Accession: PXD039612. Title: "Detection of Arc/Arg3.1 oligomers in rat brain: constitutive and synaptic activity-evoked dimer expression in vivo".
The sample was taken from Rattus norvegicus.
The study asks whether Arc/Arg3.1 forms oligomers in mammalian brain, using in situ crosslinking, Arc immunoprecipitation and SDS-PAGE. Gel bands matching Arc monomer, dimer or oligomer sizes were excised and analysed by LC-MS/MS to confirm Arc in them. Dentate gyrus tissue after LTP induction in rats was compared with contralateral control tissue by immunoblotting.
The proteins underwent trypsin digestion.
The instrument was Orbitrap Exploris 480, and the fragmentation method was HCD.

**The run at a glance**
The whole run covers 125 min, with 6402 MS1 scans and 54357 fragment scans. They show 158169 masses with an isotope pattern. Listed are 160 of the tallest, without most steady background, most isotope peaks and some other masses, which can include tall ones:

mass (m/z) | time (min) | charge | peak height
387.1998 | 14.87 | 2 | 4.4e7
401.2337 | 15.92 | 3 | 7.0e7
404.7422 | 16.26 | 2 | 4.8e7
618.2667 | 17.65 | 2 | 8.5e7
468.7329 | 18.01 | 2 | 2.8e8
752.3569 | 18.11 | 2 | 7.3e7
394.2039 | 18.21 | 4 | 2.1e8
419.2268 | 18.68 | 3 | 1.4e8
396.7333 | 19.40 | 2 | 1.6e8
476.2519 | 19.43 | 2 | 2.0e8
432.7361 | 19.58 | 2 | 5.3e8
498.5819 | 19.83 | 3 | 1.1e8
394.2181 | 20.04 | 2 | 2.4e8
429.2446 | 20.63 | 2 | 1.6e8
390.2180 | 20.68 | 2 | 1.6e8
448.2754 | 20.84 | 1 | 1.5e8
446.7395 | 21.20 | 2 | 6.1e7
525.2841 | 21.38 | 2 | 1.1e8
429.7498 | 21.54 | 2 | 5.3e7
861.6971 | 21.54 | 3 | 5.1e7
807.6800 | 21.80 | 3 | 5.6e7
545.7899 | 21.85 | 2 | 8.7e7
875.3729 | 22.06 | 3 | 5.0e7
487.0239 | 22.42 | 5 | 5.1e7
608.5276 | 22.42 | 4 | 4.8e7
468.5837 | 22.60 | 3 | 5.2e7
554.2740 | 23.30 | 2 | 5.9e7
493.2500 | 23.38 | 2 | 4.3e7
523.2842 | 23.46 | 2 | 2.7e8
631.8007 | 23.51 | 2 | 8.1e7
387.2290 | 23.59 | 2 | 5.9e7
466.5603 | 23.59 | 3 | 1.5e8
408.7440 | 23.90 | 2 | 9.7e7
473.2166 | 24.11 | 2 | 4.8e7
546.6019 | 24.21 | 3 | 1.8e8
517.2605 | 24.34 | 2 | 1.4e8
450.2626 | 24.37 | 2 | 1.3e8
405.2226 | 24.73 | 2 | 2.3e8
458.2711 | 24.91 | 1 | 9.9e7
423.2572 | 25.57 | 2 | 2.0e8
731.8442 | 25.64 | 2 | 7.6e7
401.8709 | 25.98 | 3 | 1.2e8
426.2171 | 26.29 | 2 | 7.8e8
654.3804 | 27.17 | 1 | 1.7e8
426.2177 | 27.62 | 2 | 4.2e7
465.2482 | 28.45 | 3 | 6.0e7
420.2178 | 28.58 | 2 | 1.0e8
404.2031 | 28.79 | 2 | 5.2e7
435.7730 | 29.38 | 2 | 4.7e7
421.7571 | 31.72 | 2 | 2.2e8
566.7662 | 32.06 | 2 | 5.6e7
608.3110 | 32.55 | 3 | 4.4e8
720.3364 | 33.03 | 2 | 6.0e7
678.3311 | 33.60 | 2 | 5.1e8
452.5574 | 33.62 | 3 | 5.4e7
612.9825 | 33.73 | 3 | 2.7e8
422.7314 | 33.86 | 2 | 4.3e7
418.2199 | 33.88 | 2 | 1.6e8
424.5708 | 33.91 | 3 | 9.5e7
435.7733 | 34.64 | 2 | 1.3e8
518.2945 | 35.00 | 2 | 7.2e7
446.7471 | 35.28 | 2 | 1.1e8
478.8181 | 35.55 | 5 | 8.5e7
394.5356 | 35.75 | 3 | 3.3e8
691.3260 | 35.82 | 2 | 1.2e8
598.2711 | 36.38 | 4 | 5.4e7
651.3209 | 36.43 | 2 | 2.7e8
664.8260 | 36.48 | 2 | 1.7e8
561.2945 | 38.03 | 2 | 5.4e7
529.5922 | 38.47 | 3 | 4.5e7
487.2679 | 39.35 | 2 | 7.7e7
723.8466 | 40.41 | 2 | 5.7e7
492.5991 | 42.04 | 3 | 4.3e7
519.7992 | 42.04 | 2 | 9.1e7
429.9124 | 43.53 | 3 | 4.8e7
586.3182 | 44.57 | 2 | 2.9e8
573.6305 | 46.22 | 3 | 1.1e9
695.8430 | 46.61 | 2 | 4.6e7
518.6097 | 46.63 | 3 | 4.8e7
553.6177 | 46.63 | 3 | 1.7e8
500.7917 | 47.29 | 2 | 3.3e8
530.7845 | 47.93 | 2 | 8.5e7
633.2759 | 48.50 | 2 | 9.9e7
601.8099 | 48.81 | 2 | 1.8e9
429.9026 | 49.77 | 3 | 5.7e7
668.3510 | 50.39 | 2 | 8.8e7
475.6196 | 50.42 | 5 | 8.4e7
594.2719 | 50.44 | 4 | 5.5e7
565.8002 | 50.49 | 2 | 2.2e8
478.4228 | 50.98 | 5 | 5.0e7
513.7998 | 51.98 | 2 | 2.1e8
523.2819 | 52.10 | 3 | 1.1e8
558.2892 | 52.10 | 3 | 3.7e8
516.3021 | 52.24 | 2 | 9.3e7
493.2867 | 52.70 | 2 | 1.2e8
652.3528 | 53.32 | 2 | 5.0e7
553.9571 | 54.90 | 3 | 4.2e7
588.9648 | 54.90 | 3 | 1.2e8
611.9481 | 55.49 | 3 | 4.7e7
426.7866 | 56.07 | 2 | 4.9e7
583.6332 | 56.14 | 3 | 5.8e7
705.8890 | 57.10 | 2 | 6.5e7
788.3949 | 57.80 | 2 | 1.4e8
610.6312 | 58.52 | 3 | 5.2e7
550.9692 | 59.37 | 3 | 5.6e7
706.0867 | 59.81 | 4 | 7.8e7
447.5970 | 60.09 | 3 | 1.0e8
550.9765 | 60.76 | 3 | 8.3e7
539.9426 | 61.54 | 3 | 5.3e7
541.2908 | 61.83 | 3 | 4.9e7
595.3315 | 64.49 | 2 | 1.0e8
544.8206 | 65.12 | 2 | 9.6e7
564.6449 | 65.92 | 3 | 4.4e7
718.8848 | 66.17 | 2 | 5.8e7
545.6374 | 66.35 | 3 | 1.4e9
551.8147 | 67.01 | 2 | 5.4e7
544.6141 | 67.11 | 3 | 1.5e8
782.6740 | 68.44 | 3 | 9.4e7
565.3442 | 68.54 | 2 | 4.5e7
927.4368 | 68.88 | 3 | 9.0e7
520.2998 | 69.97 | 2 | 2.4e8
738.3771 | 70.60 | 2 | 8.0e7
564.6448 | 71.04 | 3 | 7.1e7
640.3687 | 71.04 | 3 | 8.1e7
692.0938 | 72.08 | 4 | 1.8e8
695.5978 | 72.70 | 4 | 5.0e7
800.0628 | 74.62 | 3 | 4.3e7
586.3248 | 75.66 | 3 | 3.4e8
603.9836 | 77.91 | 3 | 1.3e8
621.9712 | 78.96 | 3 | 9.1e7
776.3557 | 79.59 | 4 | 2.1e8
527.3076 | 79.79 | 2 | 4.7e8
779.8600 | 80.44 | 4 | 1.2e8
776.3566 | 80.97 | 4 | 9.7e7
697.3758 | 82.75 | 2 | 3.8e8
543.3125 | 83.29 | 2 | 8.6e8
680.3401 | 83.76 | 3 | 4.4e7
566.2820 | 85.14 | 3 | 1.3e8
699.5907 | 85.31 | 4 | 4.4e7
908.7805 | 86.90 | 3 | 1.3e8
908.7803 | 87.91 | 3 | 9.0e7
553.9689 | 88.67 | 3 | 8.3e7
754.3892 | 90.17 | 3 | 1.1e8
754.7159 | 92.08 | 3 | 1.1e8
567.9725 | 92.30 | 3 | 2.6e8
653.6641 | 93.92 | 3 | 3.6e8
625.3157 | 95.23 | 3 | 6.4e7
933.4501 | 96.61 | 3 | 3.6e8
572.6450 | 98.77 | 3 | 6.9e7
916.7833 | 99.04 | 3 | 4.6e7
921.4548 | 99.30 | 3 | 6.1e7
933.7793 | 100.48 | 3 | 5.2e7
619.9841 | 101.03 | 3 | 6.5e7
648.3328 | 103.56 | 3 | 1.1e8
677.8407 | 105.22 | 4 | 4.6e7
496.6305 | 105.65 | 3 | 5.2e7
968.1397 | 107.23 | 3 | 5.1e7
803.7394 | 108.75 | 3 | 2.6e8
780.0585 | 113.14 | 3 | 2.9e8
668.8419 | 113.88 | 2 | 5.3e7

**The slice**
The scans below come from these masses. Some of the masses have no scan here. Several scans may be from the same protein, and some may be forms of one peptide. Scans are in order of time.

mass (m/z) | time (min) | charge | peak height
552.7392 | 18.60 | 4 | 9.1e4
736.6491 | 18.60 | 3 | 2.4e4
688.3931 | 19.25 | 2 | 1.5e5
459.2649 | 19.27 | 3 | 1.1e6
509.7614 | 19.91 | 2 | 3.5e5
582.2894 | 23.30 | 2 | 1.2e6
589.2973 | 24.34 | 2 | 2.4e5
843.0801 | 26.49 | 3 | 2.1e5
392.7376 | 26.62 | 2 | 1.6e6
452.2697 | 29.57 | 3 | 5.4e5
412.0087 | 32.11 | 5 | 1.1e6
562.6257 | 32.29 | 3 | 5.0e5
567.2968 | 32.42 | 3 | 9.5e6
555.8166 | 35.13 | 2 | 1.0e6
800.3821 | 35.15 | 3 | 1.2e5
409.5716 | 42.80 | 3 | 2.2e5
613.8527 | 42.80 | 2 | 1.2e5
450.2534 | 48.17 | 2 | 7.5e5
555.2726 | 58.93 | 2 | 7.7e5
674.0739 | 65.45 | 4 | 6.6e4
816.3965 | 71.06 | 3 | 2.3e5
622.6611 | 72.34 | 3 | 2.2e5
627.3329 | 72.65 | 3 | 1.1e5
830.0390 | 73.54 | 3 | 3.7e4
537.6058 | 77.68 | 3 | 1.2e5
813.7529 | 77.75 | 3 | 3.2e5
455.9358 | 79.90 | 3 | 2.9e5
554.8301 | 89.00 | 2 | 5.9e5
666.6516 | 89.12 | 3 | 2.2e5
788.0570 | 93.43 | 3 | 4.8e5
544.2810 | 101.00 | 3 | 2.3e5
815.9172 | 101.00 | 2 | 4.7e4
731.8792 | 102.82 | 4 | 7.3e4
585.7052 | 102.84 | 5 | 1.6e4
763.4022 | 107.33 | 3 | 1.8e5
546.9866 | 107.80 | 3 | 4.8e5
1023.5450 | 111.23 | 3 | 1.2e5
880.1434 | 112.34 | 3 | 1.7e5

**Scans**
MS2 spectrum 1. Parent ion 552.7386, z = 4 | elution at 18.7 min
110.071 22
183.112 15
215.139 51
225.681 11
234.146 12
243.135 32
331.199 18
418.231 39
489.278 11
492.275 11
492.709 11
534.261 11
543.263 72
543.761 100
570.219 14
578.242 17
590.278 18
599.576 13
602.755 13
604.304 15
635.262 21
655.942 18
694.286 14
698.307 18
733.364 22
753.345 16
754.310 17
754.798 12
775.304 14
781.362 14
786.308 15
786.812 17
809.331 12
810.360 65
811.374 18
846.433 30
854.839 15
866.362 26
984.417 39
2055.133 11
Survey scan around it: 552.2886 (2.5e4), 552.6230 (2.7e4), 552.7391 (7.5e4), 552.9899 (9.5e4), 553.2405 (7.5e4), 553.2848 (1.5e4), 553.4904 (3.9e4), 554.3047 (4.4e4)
Proposed peptide: LEAVSHTSDM[Oxidation]HC[Propionamide]GYGDSPSK
Confidence: 0.85
Also possible: something unlisted (prob. 0.15)
Source protein: Adenylyl cyclase-associated protein 1 (Cap1, Q08163)
Peak identities: imm H 110.071; a(2) 215.139; y(2) 234.146; b(2) 243.135; y(3) 331.199; y(4) 418.231; y(9)++ 492.709; y(6) 590.278; y(18)+++ 655.942; y(7) 753.345; y(14)-CH4SO++ 754.310; y(14)++ 786.308; y(14)++ M+1 786.812; y(8) 810.360; y(15)++ 854.839; y(9) 984.417

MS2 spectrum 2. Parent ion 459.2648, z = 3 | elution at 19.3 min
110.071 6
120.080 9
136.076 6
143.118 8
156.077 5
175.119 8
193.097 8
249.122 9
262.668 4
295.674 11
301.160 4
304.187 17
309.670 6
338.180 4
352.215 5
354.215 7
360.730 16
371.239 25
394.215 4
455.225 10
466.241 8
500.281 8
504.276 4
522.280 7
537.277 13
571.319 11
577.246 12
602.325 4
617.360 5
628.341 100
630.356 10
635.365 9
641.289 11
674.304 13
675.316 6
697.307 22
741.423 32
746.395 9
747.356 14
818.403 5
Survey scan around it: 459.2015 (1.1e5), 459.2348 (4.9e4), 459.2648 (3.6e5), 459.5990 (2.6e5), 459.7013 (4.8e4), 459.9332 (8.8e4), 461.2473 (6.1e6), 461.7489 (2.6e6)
Proposed peptide: HKQQLLGAEPVR
Confidence: 0.99
Source protein: UBX domain protein 6 (Ubxn6, A0A0G2K012)
Peak identities: imm H 110.071; y(1) 175.119; b(5)-NH3++ 309.670; y(3)-NH3 354.215; y(3) 371.239; b(3) 394.215; y(4) 500.281; b(4)-H2O 504.276; b(4) 522.280; y(5) 571.319; b(5)-H2O 617.360; y(6) 628.341; b(5) 635.365; y(7) 741.423

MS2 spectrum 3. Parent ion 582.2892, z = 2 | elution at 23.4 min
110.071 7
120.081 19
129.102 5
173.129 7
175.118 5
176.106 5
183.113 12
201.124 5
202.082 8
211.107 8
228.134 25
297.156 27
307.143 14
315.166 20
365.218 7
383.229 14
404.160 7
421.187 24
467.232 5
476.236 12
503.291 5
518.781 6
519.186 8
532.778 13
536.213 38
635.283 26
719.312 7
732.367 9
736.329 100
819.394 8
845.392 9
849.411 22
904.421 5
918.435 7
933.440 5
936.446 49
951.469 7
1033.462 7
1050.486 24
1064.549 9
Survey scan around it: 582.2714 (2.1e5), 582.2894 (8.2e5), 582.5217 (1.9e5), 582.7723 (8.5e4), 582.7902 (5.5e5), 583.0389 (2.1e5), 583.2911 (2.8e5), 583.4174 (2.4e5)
Proposed peptide: INSITVDNC[Carbamidomethyl]K
Confidence: 0.99
Source protein: Adenylyl cyclase-associated protein 1 (Cap1, Q08163)
Peak identities: y(1)-H2O 129.102; internal SI-CO 173.129; internal SI-H2O 183.113; internal SI 201.124; internal NS 202.082; b(2)-NH3 211.107; b(2) 228.134; b(3)-H2O 297.156; y(2) 307.143; b(3) 315.166; y(3)-NH3 404.160; y(3) 421.187; y(4)-NH3 519.186; y(4) 536.213; y(5) 635.283; y(6) 736.329; y(7) 849.411; y(8)-H2O 918.435; y(8) 936.446; y(9)-NH3 1033.462; y(9) 1050.486

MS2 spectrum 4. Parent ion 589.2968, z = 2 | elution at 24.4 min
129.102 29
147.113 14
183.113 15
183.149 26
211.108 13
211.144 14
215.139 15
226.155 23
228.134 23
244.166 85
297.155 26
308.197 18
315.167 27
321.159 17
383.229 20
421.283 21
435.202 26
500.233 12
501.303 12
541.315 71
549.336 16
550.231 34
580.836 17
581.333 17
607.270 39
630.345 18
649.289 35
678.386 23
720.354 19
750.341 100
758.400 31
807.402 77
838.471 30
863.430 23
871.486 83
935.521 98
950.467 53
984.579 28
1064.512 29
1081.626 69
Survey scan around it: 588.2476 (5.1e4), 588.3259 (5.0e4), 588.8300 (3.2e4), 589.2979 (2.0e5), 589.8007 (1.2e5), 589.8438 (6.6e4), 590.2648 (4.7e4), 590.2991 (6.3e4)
Relative to scan 3, the neutral mass is about 14.02 Da heavier. Recurring here: that scan's b(2) and b(3). Moved by the same mass: scan 3's y(2) to 321.159, y(3) to 435.202, y(4) to 550.231, y(6) to 750.341, y(7) to 863.430.
Proposed peptide: INSITVDNC[Propionamide]K
Confidence: 0.90
Source protein: Adenylyl cyclase-associated protein 1 (Cap1, Q08163)
Peak identities: y(1)-H2O 129.102; y(1) 147.113; b(2)-NH3 211.108; b(2) 228.134; b(3)-H2O 297.155; b(3) 315.167; y(2) 321.159; y(3) 435.202; y(4) 550.231; y(6) 750.341; y(7) 863.430; y(8) 950.467; y(9) 1064.512

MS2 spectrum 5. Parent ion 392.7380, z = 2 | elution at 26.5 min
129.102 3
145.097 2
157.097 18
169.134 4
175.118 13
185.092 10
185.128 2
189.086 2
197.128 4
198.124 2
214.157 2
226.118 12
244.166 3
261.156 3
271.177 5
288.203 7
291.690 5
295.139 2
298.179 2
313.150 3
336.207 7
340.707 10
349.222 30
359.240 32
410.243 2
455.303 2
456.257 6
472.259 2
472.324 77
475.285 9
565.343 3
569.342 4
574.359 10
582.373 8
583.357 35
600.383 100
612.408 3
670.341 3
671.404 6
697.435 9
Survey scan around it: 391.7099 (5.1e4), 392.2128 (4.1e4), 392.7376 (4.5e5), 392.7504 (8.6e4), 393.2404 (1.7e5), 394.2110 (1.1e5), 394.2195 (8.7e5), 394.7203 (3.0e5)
Proposed peptide: SPQLALR
Confidence: 0.99
Source protein: UBX domain protein 6 (Ubxn6, A0A0G2K012)
Peak identities: a(2) 157.097; y(1) 175.118; b(2) 185.092; internal LA 185.128; internal PQ-CO 198.124; internal PQ 226.118; y(2)-NH3 271.177; y(2) 288.203; b(3)-H2O 295.139; b(3) 313.150; y(6)-NH3++ 340.707; y(6)++ 349.222; y(3) 359.240; y(4) 472.324; y(5)-NH3 583.357; y(5) 600.383; y(6) 697.435

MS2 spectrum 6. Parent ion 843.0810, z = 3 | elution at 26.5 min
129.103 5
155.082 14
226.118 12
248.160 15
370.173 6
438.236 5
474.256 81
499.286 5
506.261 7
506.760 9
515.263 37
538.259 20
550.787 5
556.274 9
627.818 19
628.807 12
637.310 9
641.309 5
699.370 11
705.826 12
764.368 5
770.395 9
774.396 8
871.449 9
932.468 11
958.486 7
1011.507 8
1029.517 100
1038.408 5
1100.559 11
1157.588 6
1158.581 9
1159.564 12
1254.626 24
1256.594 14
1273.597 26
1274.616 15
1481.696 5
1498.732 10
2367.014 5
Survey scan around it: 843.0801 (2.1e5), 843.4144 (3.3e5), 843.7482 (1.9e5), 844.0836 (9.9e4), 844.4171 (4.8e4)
Proposed peptide: KELQAEATSSNNPGAPGTNSVPETK
Confidence: 0.99
Source protein: UBX domain protein 6 (Ubxn6, A0A0G2K012)
Peak identities: y(1)-H2O 129.103; internal PG 155.082; internal PGA 226.118; y(2) 248.160; internal PGTN 370.173; y(4) 474.256; b(4) 499.286; y(10)-H2O++ 506.261; y(10)-NH3++ 506.760; y(10)++ 515.263; y(11)++ 550.787; internal PGTNSV 556.274; y(13)++ 627.818; b(12)++ 637.310; b(6) 699.370; b(14)-NH3++ 705.826; b(7) 770.395; y(7) 774.396; b(8) 871.449; y(9) 932.468; b(9) 958.486; y(10)-H2O 1011.507; y(10) 1029.517; y(11) 1100.559; y(12) 1157.588; b(11) 1159.564; y(13) 1254.626; b(12)-NH3 1256.594; b(12) 1273.597; b(15)-NH3 1481.696; b(15) 1498.732

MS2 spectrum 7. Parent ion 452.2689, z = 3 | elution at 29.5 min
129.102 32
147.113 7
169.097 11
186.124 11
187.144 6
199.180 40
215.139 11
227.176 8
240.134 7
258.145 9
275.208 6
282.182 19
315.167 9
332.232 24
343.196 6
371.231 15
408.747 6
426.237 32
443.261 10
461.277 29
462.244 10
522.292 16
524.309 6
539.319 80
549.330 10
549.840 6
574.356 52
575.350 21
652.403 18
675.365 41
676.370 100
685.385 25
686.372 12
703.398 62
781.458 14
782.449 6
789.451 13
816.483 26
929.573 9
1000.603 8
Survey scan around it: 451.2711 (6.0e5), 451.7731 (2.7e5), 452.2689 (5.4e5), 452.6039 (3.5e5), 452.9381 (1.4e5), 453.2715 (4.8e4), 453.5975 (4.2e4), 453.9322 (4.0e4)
Proposed peptide: KEPALLELEGKK
Confidence: 0.99
Source protein: Adenylyl cyclase-associated protein 1 (Cap1, Q08163)
Peak identities: y(1)-H2O 129.102; y(1) 147.113; b(3)-H2O++ 169.097; internal GK 186.124; internal LL-CO 199.180; internal LL 227.176; b(2)-H2O 240.134; b(2) 258.145; y(2) 275.208; internal PAL 282.182; internal EGK 315.167; y(3) 332.232; y(6)-H2O++ 343.196; y(7)++ 408.747; b(4) 426.237; y(4)-H2O 443.261; y(4) 461.277; b(5)-NH3 522.292; internal PALLE 524.309; b(5) 539.319; y(10)++ 549.330; y(5) 574.356; b(6) 652.403; y(6)-H2O 685.385; y(6)-NH3 686.372; y(6) 703.398; y(7) 816.483; y(8) 929.573; y(9) 1000.603

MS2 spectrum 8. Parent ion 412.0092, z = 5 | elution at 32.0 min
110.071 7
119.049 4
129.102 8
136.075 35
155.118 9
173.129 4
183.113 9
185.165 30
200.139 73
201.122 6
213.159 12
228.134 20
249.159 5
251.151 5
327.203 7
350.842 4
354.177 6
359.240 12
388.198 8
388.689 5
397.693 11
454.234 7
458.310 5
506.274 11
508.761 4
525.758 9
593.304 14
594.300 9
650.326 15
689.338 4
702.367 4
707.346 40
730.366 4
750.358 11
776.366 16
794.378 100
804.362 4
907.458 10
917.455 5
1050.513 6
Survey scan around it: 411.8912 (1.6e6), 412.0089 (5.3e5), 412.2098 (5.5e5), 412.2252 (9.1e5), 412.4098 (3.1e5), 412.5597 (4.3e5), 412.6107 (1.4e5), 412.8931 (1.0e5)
Proposed peptide: YLDNIHLHPEEEKYQK
Confidence: 0.60
Also possible: something unlisted (prob. 0.40)
Source protein: UBX domain protein 6 (Ubxn6, A0A0G2K012), if the peptide is right
Peak identities: imm H 110.071; y(1)-H2O 129.102; imm Y 136.075; a(2) 249.159; y(8)+++ 350.842; y(8)++ 525.758; y(9)++ 594.300; y(8) 1050.513

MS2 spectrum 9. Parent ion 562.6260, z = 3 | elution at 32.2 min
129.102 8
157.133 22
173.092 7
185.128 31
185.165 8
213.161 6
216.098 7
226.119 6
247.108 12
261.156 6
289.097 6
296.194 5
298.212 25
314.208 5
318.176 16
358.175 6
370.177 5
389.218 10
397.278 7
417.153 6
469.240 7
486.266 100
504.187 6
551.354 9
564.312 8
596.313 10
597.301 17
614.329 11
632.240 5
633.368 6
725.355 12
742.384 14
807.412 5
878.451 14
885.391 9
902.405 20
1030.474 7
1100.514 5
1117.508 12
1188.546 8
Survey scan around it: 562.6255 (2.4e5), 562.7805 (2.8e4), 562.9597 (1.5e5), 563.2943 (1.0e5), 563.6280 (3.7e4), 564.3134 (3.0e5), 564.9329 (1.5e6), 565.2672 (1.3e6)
Proposed peptide: ALLVTASQC[Carbamidomethyl]QQPAGNK
Confidence: 0.99
Source protein: Adenylyl cyclase-associated protein 1 (Cap1, Q08163)
Peak identities: y(1)-H2O 129.102; a(2) 157.133; internal TA 173.092; b(2) 185.128; internal LV-CO 185.165; internal LV 213.161; internal SQ 216.098; internal QP 226.119; y(2) 261.156; internal QC[Carbamidomethyl] 289.097; b(3) 298.212; internal LVT 314.208; y(3) 318.176; y(4) 389.218; b(4) 397.278; internal QC[Carbamidomethyl]Q 417.153; y(5)-NH3 469.240; y(5) 486.266; internal SQC[Carbamidomethyl]Q 504.187; b(6)-H2O 551.354; y(6)-NH3 597.301; y(6) 614.329; y(7)-NH3 725.355; y(7) 742.384; y(8)-NH3 885.391; y(8) 902.405; y(9) 1030.474; y(10) 1117.508; y(11) 1188.546

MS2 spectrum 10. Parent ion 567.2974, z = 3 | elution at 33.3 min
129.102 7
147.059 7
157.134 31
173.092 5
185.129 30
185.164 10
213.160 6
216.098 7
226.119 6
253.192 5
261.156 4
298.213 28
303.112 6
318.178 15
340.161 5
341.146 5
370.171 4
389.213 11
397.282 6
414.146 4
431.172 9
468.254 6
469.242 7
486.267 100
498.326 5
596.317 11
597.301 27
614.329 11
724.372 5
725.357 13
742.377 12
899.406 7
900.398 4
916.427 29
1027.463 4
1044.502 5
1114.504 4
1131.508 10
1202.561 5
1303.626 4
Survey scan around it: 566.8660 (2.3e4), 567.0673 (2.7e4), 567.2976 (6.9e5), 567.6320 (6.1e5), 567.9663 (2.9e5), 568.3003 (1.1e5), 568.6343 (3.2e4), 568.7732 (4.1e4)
Compared with scan 9, this peptide measures about 14.01 Da heavier. The peaks in common include scan 9's b(3), b(4), y(2), y(3), y(4), y(5), y(6) and y(7). Shifted by that mass: scan 9's y(8) to 916.427, y(9) to 1044.502, y(10) to 1131.508, y(11) to 1202.561.
Proposed peptide: ALLVTASQC[Propionamide]QQPAGNK
Confidence: 0.90
Source protein: Adenylyl cyclase-associated protein 1 (Cap1, Q08163)
Peak identities: y(1)-H2O 129.102; a(2) 157.134; internal TA 173.092; b(2) 185.129; internal LV-CO 185.164; internal LV 213.160; internal SQ 216.098; internal QP 226.119; y(2) 261.156; b(3) 298.213; internal QC[Propionamide] 303.112; y(3) 318.178; internal PAGN 340.161; y(4) 389.213; b(4) 397.282; internal QC[Propionamide]Q 431.172; y(5)-NH3 469.242; y(5) 486.267; b(5) 498.326; y(6)-NH3 597.301; y(6) 614.329; y(7)-NH3 725.357; y(7) 742.377; y(8)-NH3 899.406; y(8) 916.427; y(9)-NH3 1027.463; y(9) 1044.502; y(10)-NH3 1114.504; y(10) 1131.508; y(11) 1202.561; y(12) 1303.626

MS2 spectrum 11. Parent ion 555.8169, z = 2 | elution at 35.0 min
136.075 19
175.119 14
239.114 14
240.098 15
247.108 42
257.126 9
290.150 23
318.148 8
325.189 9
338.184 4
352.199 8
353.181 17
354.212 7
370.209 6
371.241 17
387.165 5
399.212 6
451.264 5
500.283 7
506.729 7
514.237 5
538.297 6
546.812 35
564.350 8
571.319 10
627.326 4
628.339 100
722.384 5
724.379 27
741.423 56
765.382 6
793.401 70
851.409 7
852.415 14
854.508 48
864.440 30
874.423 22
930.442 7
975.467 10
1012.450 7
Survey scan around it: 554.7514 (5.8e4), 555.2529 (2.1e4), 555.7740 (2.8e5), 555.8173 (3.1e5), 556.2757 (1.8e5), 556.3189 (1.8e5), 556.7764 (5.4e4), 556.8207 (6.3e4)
Against scan 2, the neutral mass is about 265.15 Da lighter. Shared peaks include scan 2's y(1), y(3), y(4), y(5), y(6) and y(7). Moved by the same mass: that scan's b(4) to 257.126 (b(2) here), b(5) to 370.209 (b(3) here).
Proposed peptide: QQLLGAEPVR
Confidence: 0.99
Source protein: UBX domain protein 6 (Ubxn6, A0A0G2K012)
Peak identities: y(1) 175.119; b(2)-H2O 239.114; b(2)-NH3 240.098; b(2) 257.126; b(3)-H2O 352.199; b(3)-NH3 353.181; y(3)-NH3 354.212; b(3) 370.209; y(3) 371.241; y(4) 500.283; parent-H2O++ 546.812; y(5) 571.319; y(6) 628.339; b(7)-H2O 722.384; y(7) 741.423; y(8) 854.508

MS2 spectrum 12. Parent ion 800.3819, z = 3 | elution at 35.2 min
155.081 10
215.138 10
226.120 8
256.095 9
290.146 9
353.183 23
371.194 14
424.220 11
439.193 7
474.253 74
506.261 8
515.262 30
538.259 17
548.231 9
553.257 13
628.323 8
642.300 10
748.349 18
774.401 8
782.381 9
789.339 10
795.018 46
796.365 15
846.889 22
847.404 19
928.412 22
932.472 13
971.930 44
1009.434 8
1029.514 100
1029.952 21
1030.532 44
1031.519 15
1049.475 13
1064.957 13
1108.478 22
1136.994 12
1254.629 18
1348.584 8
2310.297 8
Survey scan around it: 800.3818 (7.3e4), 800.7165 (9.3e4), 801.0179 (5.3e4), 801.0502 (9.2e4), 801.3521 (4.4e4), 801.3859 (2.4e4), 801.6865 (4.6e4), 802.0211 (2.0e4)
Compared with scan 6, this peptide measures about 128.10 Da lighter. Shared peaks include that scan's y(4), y(7), y(9), y(10), y(10)++ and y(13). Shifted by that mass: scan 6's b(4) to 371.194 (b(3) here), b(7) to 642.300 (b(6) here).
Proposed peptide: ELQAEATSSNNPGAPGTNSVPETK
Confidence: 0.90
Source protein: UBX domain protein 6 (Ubxn6, A0A0G2K012)
Peak identities: internal PG 155.081; a(2) 215.138; internal PGA 226.120; b(3)-H2O 353.183; b(3) 371.194; b(4)-H2O 424.220; y(4) 474.253; y(10)-H2O++ 506.261; y(10)++ 515.262; b(5)-H2O 553.257; b(6) 642.300; y(7) 774.401; y(9) 932.472; y(10) 1029.514; y(13) 1254.629

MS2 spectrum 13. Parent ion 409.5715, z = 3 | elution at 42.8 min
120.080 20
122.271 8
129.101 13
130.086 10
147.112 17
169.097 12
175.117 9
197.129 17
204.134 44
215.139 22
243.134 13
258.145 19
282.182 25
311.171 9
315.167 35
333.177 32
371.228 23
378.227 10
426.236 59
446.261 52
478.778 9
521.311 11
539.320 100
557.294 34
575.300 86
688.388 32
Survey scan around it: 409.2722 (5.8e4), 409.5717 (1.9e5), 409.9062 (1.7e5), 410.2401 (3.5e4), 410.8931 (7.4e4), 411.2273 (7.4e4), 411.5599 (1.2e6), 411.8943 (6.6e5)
Compared with scan 7, the neutral mass is about 128.09 Da lighter. Shared peaks include scan 7's b(2), b(4), b(5) and y(1). Moved by the same mass: that scan's y(3) to 204.134 (y(2) here), y(4) to 333.177 (y(3) here), y(5) to 446.261 (y(4) here), y(6) to 575.300 (y(5) here), y(7) to 688.388 (y(6) here).
Proposed peptide: KEPALLELEGK
Confidence: 0.99
Source protein: Adenylyl cyclase-associated protein 1 (Cap1, Q08163)
Peak identities: y(1)-H2O 129.101; y(1)-NH3 130.086; y(1) 147.112; b(3)-H2O++ 169.097; y(2) 204.134; internal LE-CO 215.139; internal LE 243.134; b(2) 258.145; internal PAL 282.182; y(3)-H2O 315.167; y(3) 333.177; b(4) 426.236; y(4) 446.261; b(5)-H2O 521.311; b(5) 539.320; y(5)-H2O 557.294; y(5) 575.300; y(6) 688.388

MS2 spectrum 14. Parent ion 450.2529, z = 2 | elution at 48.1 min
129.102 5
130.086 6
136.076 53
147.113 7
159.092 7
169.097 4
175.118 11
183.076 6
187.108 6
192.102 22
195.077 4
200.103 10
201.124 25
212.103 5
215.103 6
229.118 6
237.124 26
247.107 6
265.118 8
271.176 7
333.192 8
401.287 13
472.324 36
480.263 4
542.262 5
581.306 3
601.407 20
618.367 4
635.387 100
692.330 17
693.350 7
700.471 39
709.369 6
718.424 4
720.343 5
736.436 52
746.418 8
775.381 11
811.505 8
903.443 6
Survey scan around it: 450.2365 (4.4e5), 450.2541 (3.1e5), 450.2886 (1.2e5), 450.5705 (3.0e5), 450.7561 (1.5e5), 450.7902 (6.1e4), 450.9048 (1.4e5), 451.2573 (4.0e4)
Proposed peptide: YTYALLR
Confidence: 0.99
Source protein: UBX domain protein 6 (Ubxn6, A0A0G2K012)
Peak identities: imm Y 136.076; y(1) 175.118; a(2) 237.124; b(2)-H2O 247.107; b(2) 265.118; y(2)-NH3 271.176; y(3) 401.287; y(4) 472.324; y(5)-NH3 618.367; y(5) 635.387; y(6)-H2O 718.424; y(6) 736.436

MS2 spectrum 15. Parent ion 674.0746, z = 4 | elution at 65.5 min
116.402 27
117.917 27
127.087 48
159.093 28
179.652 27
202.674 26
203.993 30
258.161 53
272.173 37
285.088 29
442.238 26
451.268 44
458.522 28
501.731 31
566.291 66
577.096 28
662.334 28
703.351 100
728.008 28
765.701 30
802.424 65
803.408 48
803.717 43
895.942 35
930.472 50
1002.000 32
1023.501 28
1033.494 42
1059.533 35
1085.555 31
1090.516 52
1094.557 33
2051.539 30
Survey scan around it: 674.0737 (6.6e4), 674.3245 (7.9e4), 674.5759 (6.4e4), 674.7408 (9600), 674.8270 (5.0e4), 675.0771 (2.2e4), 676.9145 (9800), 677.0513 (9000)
Proposed peptide: VWDLNM[Oxidation]ENRPVETYQVHDYLR
Confidence: 0.90
Source protein: Serine/threonine-protein phosphatase 2A 55 kDa regulatory subunit B beta isoform (Ppp2r2b, P36877)
Peak identities: imm W 159.093; a(2) 258.161; y(3) 451.268; y(4) 566.291; y(5) 703.351; y(6) 802.424; y(7) 930.472; y(16)++ 1033.494; y(17)++ 1090.516

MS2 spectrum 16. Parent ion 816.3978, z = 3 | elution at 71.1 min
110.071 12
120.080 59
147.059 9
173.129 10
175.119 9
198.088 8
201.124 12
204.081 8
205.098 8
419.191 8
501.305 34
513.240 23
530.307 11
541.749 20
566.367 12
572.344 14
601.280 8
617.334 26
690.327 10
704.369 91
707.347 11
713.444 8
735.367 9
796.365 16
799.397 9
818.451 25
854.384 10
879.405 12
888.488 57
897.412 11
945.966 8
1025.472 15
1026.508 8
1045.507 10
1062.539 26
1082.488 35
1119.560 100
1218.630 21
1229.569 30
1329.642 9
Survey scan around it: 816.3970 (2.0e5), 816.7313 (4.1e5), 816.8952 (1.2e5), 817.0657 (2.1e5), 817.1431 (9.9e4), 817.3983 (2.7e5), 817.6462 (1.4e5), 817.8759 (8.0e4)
Proposed peptide: FLHDPDATQGFVGC[Propionamide]ALSSNIQR
Confidence: 0.70
Also possible: something unlisted (prob. 0.30)
Source protein: Methanethiol oxidase (Selenbp1, Q8VIF7), if the peptide is right
Peak identities: imm H 110.071; imm F 120.080; internal LS-CO 173.129; y(1) 175.119; internal LS 201.124; internal GF 205.098; y(4) 530.307; b(10)++ 541.749; y(5) 617.334; y(6) 704.369; b(7) 796.365; b(8)-H2O 879.405; y(8) 888.488; b(8) 897.412; b(9) 1025.472; y(9)-NH3 1045.507; y(9) 1062.539; b(10) 1082.488; y(10) 1119.560; y(11) 1218.630; b(11) 1229.569

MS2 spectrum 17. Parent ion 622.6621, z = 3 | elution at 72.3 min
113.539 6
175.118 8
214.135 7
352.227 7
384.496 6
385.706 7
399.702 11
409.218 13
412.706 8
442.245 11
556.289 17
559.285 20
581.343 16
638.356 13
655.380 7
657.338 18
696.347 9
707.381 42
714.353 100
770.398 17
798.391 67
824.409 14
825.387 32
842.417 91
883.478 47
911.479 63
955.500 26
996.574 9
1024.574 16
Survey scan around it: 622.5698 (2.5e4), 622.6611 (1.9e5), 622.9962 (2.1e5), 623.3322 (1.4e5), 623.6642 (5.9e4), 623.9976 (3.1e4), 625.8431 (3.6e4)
Proposed peptide: VRLPDGC[Carbamidomethyl]LLQGTFYAR
Confidence: 0.99
Source protein: UBX domain protein 6 (Ubxn6, A0A0G2K012)
Peak identities: y(1) 175.118; b(7)++ 399.702; y(3) 409.218; y(7)-H2O++ 412.706; y(4) 556.289; b(5) 581.343; b(6) 638.356; y(5) 657.338; y(6)-H2O 696.347; y(6) 714.353; a(7) 770.398; b(7) 798.391; y(7)-H2O 824.409; y(7)-NH3 825.387; y(7) 842.417; a(8) 883.478; b(8) 911.479; y(8) 955.500; a(9) 996.574; b(9) 1024.574

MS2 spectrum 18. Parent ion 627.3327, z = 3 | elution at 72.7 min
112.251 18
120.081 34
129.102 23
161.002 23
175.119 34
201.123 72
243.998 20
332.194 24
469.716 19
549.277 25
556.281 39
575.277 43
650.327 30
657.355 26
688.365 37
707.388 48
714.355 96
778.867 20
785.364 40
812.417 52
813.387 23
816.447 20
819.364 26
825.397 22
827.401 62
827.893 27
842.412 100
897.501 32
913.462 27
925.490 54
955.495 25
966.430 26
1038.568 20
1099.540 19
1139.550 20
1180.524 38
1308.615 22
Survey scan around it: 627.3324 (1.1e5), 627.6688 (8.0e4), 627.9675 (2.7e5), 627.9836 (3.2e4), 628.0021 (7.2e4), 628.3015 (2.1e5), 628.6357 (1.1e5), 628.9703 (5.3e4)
Proposed peptide: VRLPDGC[Propionamide]LLQGTFYAR
Confidence: 0.35
Also possible: something unlisted (prob. 0.65)
Source protein: UBX domain protein 6 (Ubxn6, A0A0G2K012), if the peptide is right
Peak identities: b(2)-NH3++ 120.081; y(1) 175.119; y(4) 556.281; y(11)++ 650.327; y(6) 714.355; y(7) 842.412; a(8) 897.501; b(8) 925.490; y(8) 955.495; b(9) 1038.568

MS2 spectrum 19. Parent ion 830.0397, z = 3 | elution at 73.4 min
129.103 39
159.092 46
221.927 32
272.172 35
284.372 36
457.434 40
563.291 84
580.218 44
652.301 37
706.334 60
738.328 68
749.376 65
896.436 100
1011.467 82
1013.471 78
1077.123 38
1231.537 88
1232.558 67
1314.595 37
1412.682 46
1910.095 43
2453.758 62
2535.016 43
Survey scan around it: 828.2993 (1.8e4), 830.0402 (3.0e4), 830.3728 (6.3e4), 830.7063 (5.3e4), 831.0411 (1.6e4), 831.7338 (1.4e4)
Proposed peptide: GTWEKPGGEAPM[Oxidation]GYDFWYQPR
Confidence: 0.90
Source protein: Methanethiol oxidase (Selenbp1, Q8VIF7)
Peak identities: imm W 159.092; y(2) 272.172; y(4) 563.291; y(11)++ 738.328; y(5) 749.376; y(6) 896.436; y(7) 1011.467; b(10) 1013.471; y(9) 1231.537; b(13) 1314.595

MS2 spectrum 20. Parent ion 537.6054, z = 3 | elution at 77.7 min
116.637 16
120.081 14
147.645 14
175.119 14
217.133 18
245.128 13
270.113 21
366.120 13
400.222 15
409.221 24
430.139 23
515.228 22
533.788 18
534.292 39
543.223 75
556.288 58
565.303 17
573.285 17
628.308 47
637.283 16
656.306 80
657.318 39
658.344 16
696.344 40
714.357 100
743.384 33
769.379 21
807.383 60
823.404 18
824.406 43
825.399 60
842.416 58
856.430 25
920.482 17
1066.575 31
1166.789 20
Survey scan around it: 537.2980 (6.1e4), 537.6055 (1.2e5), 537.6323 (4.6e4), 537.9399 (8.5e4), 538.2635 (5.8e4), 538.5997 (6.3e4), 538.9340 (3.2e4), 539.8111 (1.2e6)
Relative to scan 17, the neutral mass is about 255.17 Da lighter. Shared peaks include that scan's y(1), y(3), y(4), y(6) and y(7). Moved by the same mass: that scan's b(7) to 543.223 (b(5) here), b(8) to 656.306 (b(6) here).
Proposed peptide: LPDGC[Carbamidomethyl]LLQGTFYAR
Confidence: 0.99
Source protein: UBX domain protein 6 (Ubxn6, A0A0G2K012)
Peak identities: imm F 120.081; y(1) 175.119; internal LQGT 400.222; y(3) 409.221; internal PDGC[Carbamidomethyl] 430.139; a(5) 515.228; b(5) 543.223; y(4) 556.288; a(6) 628.308; b(6) 656.306; y(6)-H2O 696.344; y(6) 714.357; y(7)-H2O 824.406; y(7) 842.416

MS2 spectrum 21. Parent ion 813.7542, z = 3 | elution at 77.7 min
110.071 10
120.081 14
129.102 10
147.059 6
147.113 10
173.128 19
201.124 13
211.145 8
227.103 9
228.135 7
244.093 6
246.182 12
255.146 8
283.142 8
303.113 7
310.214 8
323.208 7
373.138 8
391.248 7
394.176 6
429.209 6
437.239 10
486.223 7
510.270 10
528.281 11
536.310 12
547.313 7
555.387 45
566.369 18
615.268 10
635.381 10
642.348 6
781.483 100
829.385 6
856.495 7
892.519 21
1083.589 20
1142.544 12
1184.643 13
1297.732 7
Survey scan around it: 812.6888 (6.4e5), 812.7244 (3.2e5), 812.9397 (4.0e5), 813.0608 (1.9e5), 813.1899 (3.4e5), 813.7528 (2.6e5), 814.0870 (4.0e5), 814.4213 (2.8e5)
Proposed peptide: GGSVQVLEDQELTC[Propionamide]QPEPLVVK
Confidence: 0.40
Also possible: something unlisted (prob. 0.60)
Source protein: Methanethiol oxidase (Selenbp1, Q8VIF7), if the peptide is right
Peak identities: y(1)-H2O 129.102; y(1) 147.113; y(3)++ 173.128; internal PL 211.145; internal PE 227.103; internal VQ 228.135; internal DQ 244.093; y(2) 246.182; b(4)-H2O 283.142; internal C[Propionamide]Q 303.113; internal PLV 310.214; internal EDQ 373.138; y(7)++ 391.248; b(5) 429.209; internal PEPL 437.239; internal LEDQ 486.223; b(6)-H2O 510.270; b(6) 528.281; internal PEPLV 536.310; y(5) 555.387; internal PEPLVV 635.381; y(7) 781.483; y(8)-NH3 892.519; y(9) 1083.589; b(11) 1142.544; y(10) 1184.643; y(11) 1297.732

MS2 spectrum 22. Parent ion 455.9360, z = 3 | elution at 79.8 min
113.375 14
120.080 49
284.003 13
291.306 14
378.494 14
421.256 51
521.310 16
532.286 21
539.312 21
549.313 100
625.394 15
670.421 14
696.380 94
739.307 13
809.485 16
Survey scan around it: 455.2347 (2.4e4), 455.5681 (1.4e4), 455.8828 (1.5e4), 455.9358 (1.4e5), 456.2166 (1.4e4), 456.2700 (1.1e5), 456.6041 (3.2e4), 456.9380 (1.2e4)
Proposed peptide: EKLSVLFQFVR
Confidence: 0.90
Source protein: UBX domain protein 6 (Ubxn6, A0A0G2K012)
Peak identities: imm F 120.080; y(3) 421.256; y(4)-NH3 532.286; b(5)-H2O 539.312; y(4) 549.313; b(6) 670.421; y(5) 696.380

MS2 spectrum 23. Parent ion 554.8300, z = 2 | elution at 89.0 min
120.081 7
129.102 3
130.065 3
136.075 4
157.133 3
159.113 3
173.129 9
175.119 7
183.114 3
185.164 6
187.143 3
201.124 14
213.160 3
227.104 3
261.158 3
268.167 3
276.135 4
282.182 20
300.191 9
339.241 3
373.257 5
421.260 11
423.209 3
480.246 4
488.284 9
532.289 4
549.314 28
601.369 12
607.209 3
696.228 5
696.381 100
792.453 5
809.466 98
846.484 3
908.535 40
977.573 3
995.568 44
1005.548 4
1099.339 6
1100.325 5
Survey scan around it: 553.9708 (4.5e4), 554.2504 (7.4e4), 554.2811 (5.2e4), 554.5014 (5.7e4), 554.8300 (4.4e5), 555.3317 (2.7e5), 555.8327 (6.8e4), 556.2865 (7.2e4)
Compared with scan 22, the neutral mass is about 257.14 Da lighter. Recurring here: scan 22's y(3), y(4) and y(5).
Proposed peptide: LSVLFQFVR
Confidence: 0.99
Source protein: UBX domain protein 6 (Ubxn6, A0A0G2K012)
Peak identities: imm F 120.081; a(2) 173.129; y(1) 175.119; b(2)-H2O 183.114; internal VL-CO 185.164; b(2) 201.124; internal VL 213.160; internal LF 261.158; internal FQ 276.135; b(3)-H2O 282.182; b(3) 300.191; y(3) 421.260; internal VLFQ 488.284; y(4)-NH3 532.289; y(4) 549.314; y(5) 696.381; y(6) 809.466; y(7) 908.535; y(8) 995.568

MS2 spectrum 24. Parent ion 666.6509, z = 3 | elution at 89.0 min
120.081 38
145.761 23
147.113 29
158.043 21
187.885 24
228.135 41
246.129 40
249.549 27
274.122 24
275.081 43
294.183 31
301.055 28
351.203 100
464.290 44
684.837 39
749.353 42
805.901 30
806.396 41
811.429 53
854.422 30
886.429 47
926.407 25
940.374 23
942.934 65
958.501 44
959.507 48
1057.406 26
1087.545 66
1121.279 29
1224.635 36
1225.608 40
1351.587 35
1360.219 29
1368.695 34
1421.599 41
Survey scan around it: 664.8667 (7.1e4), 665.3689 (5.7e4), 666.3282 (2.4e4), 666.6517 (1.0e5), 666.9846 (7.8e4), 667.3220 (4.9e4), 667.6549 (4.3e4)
Proposed peptide: INC[Carbamidomethyl]LEGSHEFFEAIGFK
Confidence: 0.99
Source protein: UBX domain protein 6 (Ubxn6, A0A0G2K012)
Peak identities: imm F 120.081; y(1) 147.113; b(2) 228.135; internal C[Carbamidomethyl]L-CO 246.129; internal C[Carbamidomethyl]L 274.122; internal NC[Carbamidomethyl] 275.081; y(2) 294.183; y(3) 351.203; y(4) 464.290; y(12)++ 684.837; y(13)++ 749.353; y(14)++ 805.901; y(14)++ M+1 806.396; y(7) 811.429; b(16)++ 926.407; y(16)++ 942.934; y(8) 958.501; y(8) M+1 959.507; y(9) 1087.545

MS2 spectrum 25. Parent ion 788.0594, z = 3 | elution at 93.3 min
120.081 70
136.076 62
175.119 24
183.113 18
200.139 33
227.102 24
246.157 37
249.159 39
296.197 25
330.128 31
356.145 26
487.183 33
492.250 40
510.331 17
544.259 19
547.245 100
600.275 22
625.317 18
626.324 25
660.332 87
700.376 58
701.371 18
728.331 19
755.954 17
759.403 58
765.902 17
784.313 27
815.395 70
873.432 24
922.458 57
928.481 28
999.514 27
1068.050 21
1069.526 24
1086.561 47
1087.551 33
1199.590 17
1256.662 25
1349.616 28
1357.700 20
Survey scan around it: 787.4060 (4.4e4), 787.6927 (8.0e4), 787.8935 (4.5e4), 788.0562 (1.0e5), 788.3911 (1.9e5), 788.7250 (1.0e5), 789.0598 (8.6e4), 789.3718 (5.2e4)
Proposed peptide: VTLPVPDQEGQEFYVLGEDAR
Confidence: 0.90
Source protein: UBX domain protein 6 (Ubxn6, A0A0G2K012)
Peak identities: imm F 120.081; imm Y 136.076; y(1) 175.119; b(2)-H2O 183.113; y(2) 246.157; b(3)-H2O 296.197; b(5) 510.331; y(5) 547.245; y(6) 660.332; y(7) 759.403; y(8) 922.458; y(9) 1069.526

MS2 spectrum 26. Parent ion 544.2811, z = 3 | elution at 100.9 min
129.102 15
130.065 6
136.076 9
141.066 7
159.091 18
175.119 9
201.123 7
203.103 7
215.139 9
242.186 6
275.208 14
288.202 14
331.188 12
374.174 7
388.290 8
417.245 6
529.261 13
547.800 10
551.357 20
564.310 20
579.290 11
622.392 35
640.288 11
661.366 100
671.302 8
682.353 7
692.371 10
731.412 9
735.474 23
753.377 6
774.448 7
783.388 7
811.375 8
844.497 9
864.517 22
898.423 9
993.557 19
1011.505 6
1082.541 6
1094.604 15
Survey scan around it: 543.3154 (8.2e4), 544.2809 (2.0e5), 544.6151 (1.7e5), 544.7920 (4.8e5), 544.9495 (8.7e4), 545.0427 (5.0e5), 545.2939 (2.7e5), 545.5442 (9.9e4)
Proposed peptide: EALQNDWLPFELR
Confidence: 0.99
Source protein: UBX domain protein 6 (Ubxn6, A0A0G2K012)
Peak identities: imm W 159.091; y(1) 175.119; y(2) 288.202; y(5)++ 331.188; y(3) 417.245; y(4) 564.310; y(5) 661.366; b(6) 671.302; y(6) 774.448

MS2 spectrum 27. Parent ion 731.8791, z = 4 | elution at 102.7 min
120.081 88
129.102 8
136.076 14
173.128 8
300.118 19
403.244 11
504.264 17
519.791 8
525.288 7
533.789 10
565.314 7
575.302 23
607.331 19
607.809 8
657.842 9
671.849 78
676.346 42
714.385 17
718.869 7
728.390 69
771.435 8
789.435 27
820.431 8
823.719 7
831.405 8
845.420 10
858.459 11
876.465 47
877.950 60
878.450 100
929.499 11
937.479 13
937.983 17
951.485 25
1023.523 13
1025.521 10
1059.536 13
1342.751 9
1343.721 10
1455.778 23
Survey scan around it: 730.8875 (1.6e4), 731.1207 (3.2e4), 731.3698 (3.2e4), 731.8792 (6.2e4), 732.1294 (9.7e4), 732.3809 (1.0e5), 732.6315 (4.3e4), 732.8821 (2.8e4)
Proposed peptide: VFRPSALASHFELPSDFFSLTAEEVK
Confidence: 0.99
Source protein: UBX domain protein 6 (Ubxn6, A0A0G2K012)
Peak identities: imm F 120.081; y(1)-H2O 129.102; internal PSD 300.118; b(3) 403.244; y(4) 504.264; b(10)-NH3++ 525.288; b(10)++ 533.789; y(5) 575.302; b(11)++ 607.331; b(12)++ 671.849; y(6) 676.346; b(13)++ 728.390; y(7)-H2O 771.435; y(7) 789.435; b(15)++ 820.431; y(8)-H2O 858.459; y(8) 876.465; b(16)++ 877.950; b(16)++ M+1 878.450; b(17)++ 951.485; y(9) 1023.523; b(19)-H2O++ 1059.536; b(13) 1455.778

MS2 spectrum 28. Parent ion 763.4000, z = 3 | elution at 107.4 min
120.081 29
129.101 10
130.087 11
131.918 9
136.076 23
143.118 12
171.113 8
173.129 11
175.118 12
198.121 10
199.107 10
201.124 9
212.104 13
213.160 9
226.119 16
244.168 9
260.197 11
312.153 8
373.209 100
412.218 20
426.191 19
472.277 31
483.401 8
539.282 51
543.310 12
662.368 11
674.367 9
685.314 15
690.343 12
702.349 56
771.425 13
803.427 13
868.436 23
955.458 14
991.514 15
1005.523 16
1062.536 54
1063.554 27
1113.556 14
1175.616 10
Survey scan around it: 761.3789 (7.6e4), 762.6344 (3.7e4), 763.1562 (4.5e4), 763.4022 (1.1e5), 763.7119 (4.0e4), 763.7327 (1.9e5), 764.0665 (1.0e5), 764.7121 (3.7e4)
Proposed peptide: NPDVLYPSLNIGSFDLAVPEK
Confidence: 0.99
Source protein: Alpha-1,3/1,6-mannosyltransferase ALG2 (Alg2, A6KJG8)
Peak identities: imm F 120.081; y(1)-H2O 129.101; y(1)-NH3 130.087; imm Y 136.076; internal IG-CO 143.118; internal IG 171.113; internal SL-CO 173.129; internal SL 201.124; b(2) 212.104; internal VL 213.160; internal PDV 312.153; y(3) 373.209; internal PSLN 412.218; b(4) 426.191; y(4) 472.277; b(5) 539.282; y(5) 543.310; b(6)-NH3 685.314; b(6) 702.349; y(7) 771.425; b(8)-H2O 868.436; y(9) 1005.523; y(10) 1062.536; b(10) 1113.556; y(11) 1175.616

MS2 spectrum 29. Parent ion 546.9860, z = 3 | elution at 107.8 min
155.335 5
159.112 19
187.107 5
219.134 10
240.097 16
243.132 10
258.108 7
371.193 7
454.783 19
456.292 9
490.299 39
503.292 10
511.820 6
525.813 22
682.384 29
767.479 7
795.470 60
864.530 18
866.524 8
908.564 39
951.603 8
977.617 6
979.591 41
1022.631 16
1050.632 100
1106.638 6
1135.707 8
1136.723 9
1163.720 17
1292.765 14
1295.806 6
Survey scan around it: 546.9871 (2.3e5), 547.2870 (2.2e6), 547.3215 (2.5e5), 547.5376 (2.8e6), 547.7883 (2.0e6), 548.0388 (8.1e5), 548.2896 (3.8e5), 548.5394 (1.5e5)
Proposed peptide: SVLRPELLAAIEQLS
Confidence: 0.99
Source protein: UBX domain protein 6 (Ubxn6, A0A0G2K012)
Peak identities: a(2) 159.112; b(2) 187.107; y(2) 219.134; internal EQ-H2O 240.097; internal EL 243.132; internal EQ 258.108; internal IEQ 371.193; b(8)++ 454.783; b(4) 456.292; b(9)++ 490.299; b(10)++ 525.813; b(6) 682.384; a(7) 767.479; b(7) 795.470; b(8) 908.564; b(9) 979.591; a(10) 1022.631; b(10) 1050.632; b(11) 1163.720; b(12) 1292.765

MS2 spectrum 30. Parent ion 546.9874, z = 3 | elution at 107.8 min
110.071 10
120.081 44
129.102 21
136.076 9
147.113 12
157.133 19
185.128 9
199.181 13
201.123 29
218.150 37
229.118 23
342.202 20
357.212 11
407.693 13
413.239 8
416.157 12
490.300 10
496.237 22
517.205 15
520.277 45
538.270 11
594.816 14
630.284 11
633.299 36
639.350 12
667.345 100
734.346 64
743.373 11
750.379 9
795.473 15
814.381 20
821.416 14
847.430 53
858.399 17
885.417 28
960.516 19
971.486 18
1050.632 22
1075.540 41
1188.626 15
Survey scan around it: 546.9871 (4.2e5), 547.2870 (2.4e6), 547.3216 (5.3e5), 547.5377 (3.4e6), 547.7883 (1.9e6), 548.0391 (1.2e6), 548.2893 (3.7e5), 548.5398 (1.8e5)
The same precursor as scan 29 and at about the same time. The peaks in common include that scan's b(7), b(9)++ and b(10).
Proposed peptide: SVLRPELLAAIEQLS
Confidence: 0.60
Also possible: something unlisted (prob. 0.40)
Source protein: UBX domain protein 6 (Ubxn6, A0A0G2K012), if the peptide is right
Peak identities: y(2)-H2O 201.123; b(9)++ 490.300; b(7) 795.473; b(10) 1050.632

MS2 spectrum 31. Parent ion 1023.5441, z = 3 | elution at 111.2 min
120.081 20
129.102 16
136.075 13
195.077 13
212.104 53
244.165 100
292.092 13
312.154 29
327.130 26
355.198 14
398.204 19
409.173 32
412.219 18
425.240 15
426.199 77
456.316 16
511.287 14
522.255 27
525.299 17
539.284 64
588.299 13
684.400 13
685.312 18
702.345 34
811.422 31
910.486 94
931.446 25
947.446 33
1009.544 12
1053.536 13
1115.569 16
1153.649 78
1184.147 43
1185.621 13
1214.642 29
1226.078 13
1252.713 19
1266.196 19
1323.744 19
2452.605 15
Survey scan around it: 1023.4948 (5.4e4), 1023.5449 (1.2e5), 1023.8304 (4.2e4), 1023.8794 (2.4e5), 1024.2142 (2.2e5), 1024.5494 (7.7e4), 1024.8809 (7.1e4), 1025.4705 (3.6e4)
Compared with scan 28, the neutral mass is about 780.43 Da heavier. Recurring here: that scan's b(2), b(4), b(5) and b(6). Moved by the same mass: scan 28's y(3) to 1153.649 (y(10) here), y(4) to 1252.713 (y(11) here), y(5) to 1323.744 (y(12) here).
Proposed peptide: NPDVLYPSLNIGSFDLAVPEKIDDLVPK
Confidence: 0.90
Source protein: Alpha-1,3/1,6-mannosyltransferase ALG2 (Alg2, A6KJG8)
Peak identities: imm F 120.081; y(1)-H2O 129.102; imm Y 136.075; b(2)-NH3 195.077; b(2) 212.104; y(2) 244.165; internal PDV 312.154; b(3) 327.130; internal PEK 355.198; a(4) 398.204; b(4)-NH3 409.173; internal PSLN 412.219; internal PDVL 425.240; b(4) 426.199; y(4) 456.316; a(5) 511.287; b(5)-NH3 522.255; b(5) 539.284; b(6)-NH3 685.312; b(6) 702.345; y(10) 1153.649; y(22)++ 1184.147; y(11) 1252.713; y(12) 1323.744

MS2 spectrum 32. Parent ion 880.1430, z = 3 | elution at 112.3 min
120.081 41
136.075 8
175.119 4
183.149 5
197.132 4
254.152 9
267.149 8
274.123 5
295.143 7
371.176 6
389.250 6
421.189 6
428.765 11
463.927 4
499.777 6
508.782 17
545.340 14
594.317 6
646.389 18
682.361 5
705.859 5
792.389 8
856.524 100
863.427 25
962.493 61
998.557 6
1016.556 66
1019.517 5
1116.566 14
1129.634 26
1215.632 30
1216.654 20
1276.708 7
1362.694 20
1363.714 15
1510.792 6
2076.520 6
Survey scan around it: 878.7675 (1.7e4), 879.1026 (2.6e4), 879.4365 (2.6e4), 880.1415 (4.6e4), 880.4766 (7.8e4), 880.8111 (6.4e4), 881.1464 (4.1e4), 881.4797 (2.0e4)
Proposed peptide: DEISPHLAVPGVFFIC[Carbamidomethyl]PLTGVTLR
Confidence: 0.99
Source protein: UBX domain protein 6 (Ubxn6, A0A0G2K012)
Peak identities: imm F 120.081; y(1) 175.119; internal VPG 254.152; internal FF-CO 267.149; internal IC[Carbamidomethyl] 274.123; internal FF 295.143; internal IC[Carbamidomethyl]P 371.176; y(3) 389.250; internal FIC[Carbamidomethyl] 421.189; y(8)++ 428.765; y(9)-H2O++ 499.777; y(9)++ 508.782; y(5) 545.340; y(6) 646.389; b(7) 792.389; y(8) 856.524; b(8) 863.427; b(9) 962.493; y(9) 1016.556; b(11) 1116.566; y(10) 1129.634; b(12) 1215.632; y(11) 1276.708; b(13) 1362.694

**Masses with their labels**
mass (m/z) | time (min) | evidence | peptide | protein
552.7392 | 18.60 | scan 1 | LEAVSHTSDM[Oxidation]HC[Propionamide]GYGDSPSK | Cap1
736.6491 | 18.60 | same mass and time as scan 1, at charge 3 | LEAVSHTSDM[Oxidation]HC[Propionamide]GYGDSPSK | Cap1
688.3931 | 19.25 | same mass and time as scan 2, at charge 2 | HKQQLLGAEPVR | Ubxn6
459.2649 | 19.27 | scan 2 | HKQQLLGAEPVR | Ubxn6
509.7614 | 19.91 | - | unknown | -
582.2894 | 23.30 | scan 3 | INSITVDNC[Carbamidomethyl]K | Cap1
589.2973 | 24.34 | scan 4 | INSITVDNC[Propionamide]K | Cap1
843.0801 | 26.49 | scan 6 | KELQAEATSSNNPGAPGTNSVPETK | Ubxn6
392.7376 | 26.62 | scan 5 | SPQLALR | Ubxn6
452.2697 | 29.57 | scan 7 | KEPALLELEGKK | Cap1
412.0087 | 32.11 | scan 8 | YLDNIHLHPEEEKYQK (uncertain) | Ubxn6, if the peptide is right
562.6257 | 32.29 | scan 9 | ALLVTASQC[Carbamidomethyl]QQPAGNK | Cap1
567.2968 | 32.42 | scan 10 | ALLVTASQC[Propionamide]QQPAGNK | Cap1
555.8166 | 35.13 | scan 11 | QQLLGAEPVR | Ubxn6
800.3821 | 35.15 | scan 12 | ELQAEATSSNNPGAPGTNSVPETK | Ubxn6
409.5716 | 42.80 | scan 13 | KEPALLELEGK | Cap1
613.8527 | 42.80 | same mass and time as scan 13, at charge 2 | KEPALLELEGK | Cap1
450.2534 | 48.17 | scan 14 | YTYALLR | Ubxn6
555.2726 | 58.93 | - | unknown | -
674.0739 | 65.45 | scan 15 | VWDLNM[Oxidation]ENRPVETYQVHDYLR | Ppp2r2b
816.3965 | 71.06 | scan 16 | FLHDPDATQGFVGC[Propionamide]ALSSNIQR (uncertain) | Selenbp1, if the peptide is right
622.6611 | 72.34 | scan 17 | VRLPDGC[Carbamidomethyl]LLQGTFYAR | Ubxn6
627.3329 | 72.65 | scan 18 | VRLPDGC[Propionamide]LLQGTFYAR (only a guess) | Ubxn6, if the peptide is right
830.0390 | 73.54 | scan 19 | GTWEKPGGEAPM[Oxidation]GYDFWYQPR | Selenbp1
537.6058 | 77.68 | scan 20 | LPDGC[Carbamidomethyl]LLQGTFYAR | Ubxn6
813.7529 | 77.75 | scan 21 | GGSVQVLEDQELTC[Propionamide]QPEPLVVK (only a guess) | Selenbp1, if the peptide is right
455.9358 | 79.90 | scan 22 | EKLSVLFQFVR | Ubxn6
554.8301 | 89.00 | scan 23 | LSVLFQFVR | Ubxn6
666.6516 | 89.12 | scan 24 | INC[Carbamidomethyl]LEGSHEFFEAIGFK | Ubxn6
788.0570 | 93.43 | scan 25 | VTLPVPDQEGQEFYVLGEDAR | Ubxn6
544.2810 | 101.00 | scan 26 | EALQNDWLPFELR | Ubxn6
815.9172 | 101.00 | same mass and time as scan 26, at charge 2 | EALQNDWLPFELR | Ubxn6
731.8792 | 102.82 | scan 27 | VFRPSALASHFELPSDFFSLTAEEVK | Ubxn6
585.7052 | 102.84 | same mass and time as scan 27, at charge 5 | VFRPSALASHFELPSDFFSLTAEEVK | Ubxn6
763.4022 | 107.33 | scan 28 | NPDVLYPSLNIGSFDLAVPEK | Alg2
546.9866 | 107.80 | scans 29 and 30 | SVLRPELLAAIEQLS | Ubxn6
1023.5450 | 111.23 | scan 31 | NPDVLYPSLNIGSFDLAVPEKIDDLVPK | Alg2
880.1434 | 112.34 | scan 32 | DEISPHLAVPGVFFIC[Carbamidomethyl]PLTGVTLR | Ubxn6

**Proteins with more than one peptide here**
- Scans 1, 3, 4, 7, 9, 10 and 13: 5 peptides of Adenylyl cyclase-associated protein 1 (Cap1, Q08163). These scans cover residues 18-37, 84-99, 316-327 and 366-375 of its 474 residues.
- Scans 2, 5, 6, 11, 12, 14, 17, 20, 22, 23, 24, 25, 26, 27, 29 and 32: 16 peptides of UBX domain protein 6 (Ubxn6, A0A0G2K012). These scans cover residues 119-125, 168-216, 291-307, 309-329, 338-349, 358-383, 416-462 and 510-524 of its 524 residues. Scans 8, 18 and 30 may belong here too.
- Scans 28 and 31: 2 peptides of Alpha-1,3/1,6-mannosyltransferase ALG2 (Alg2, A6KJG8). These scans cover residues 195-222 of its 415 residues.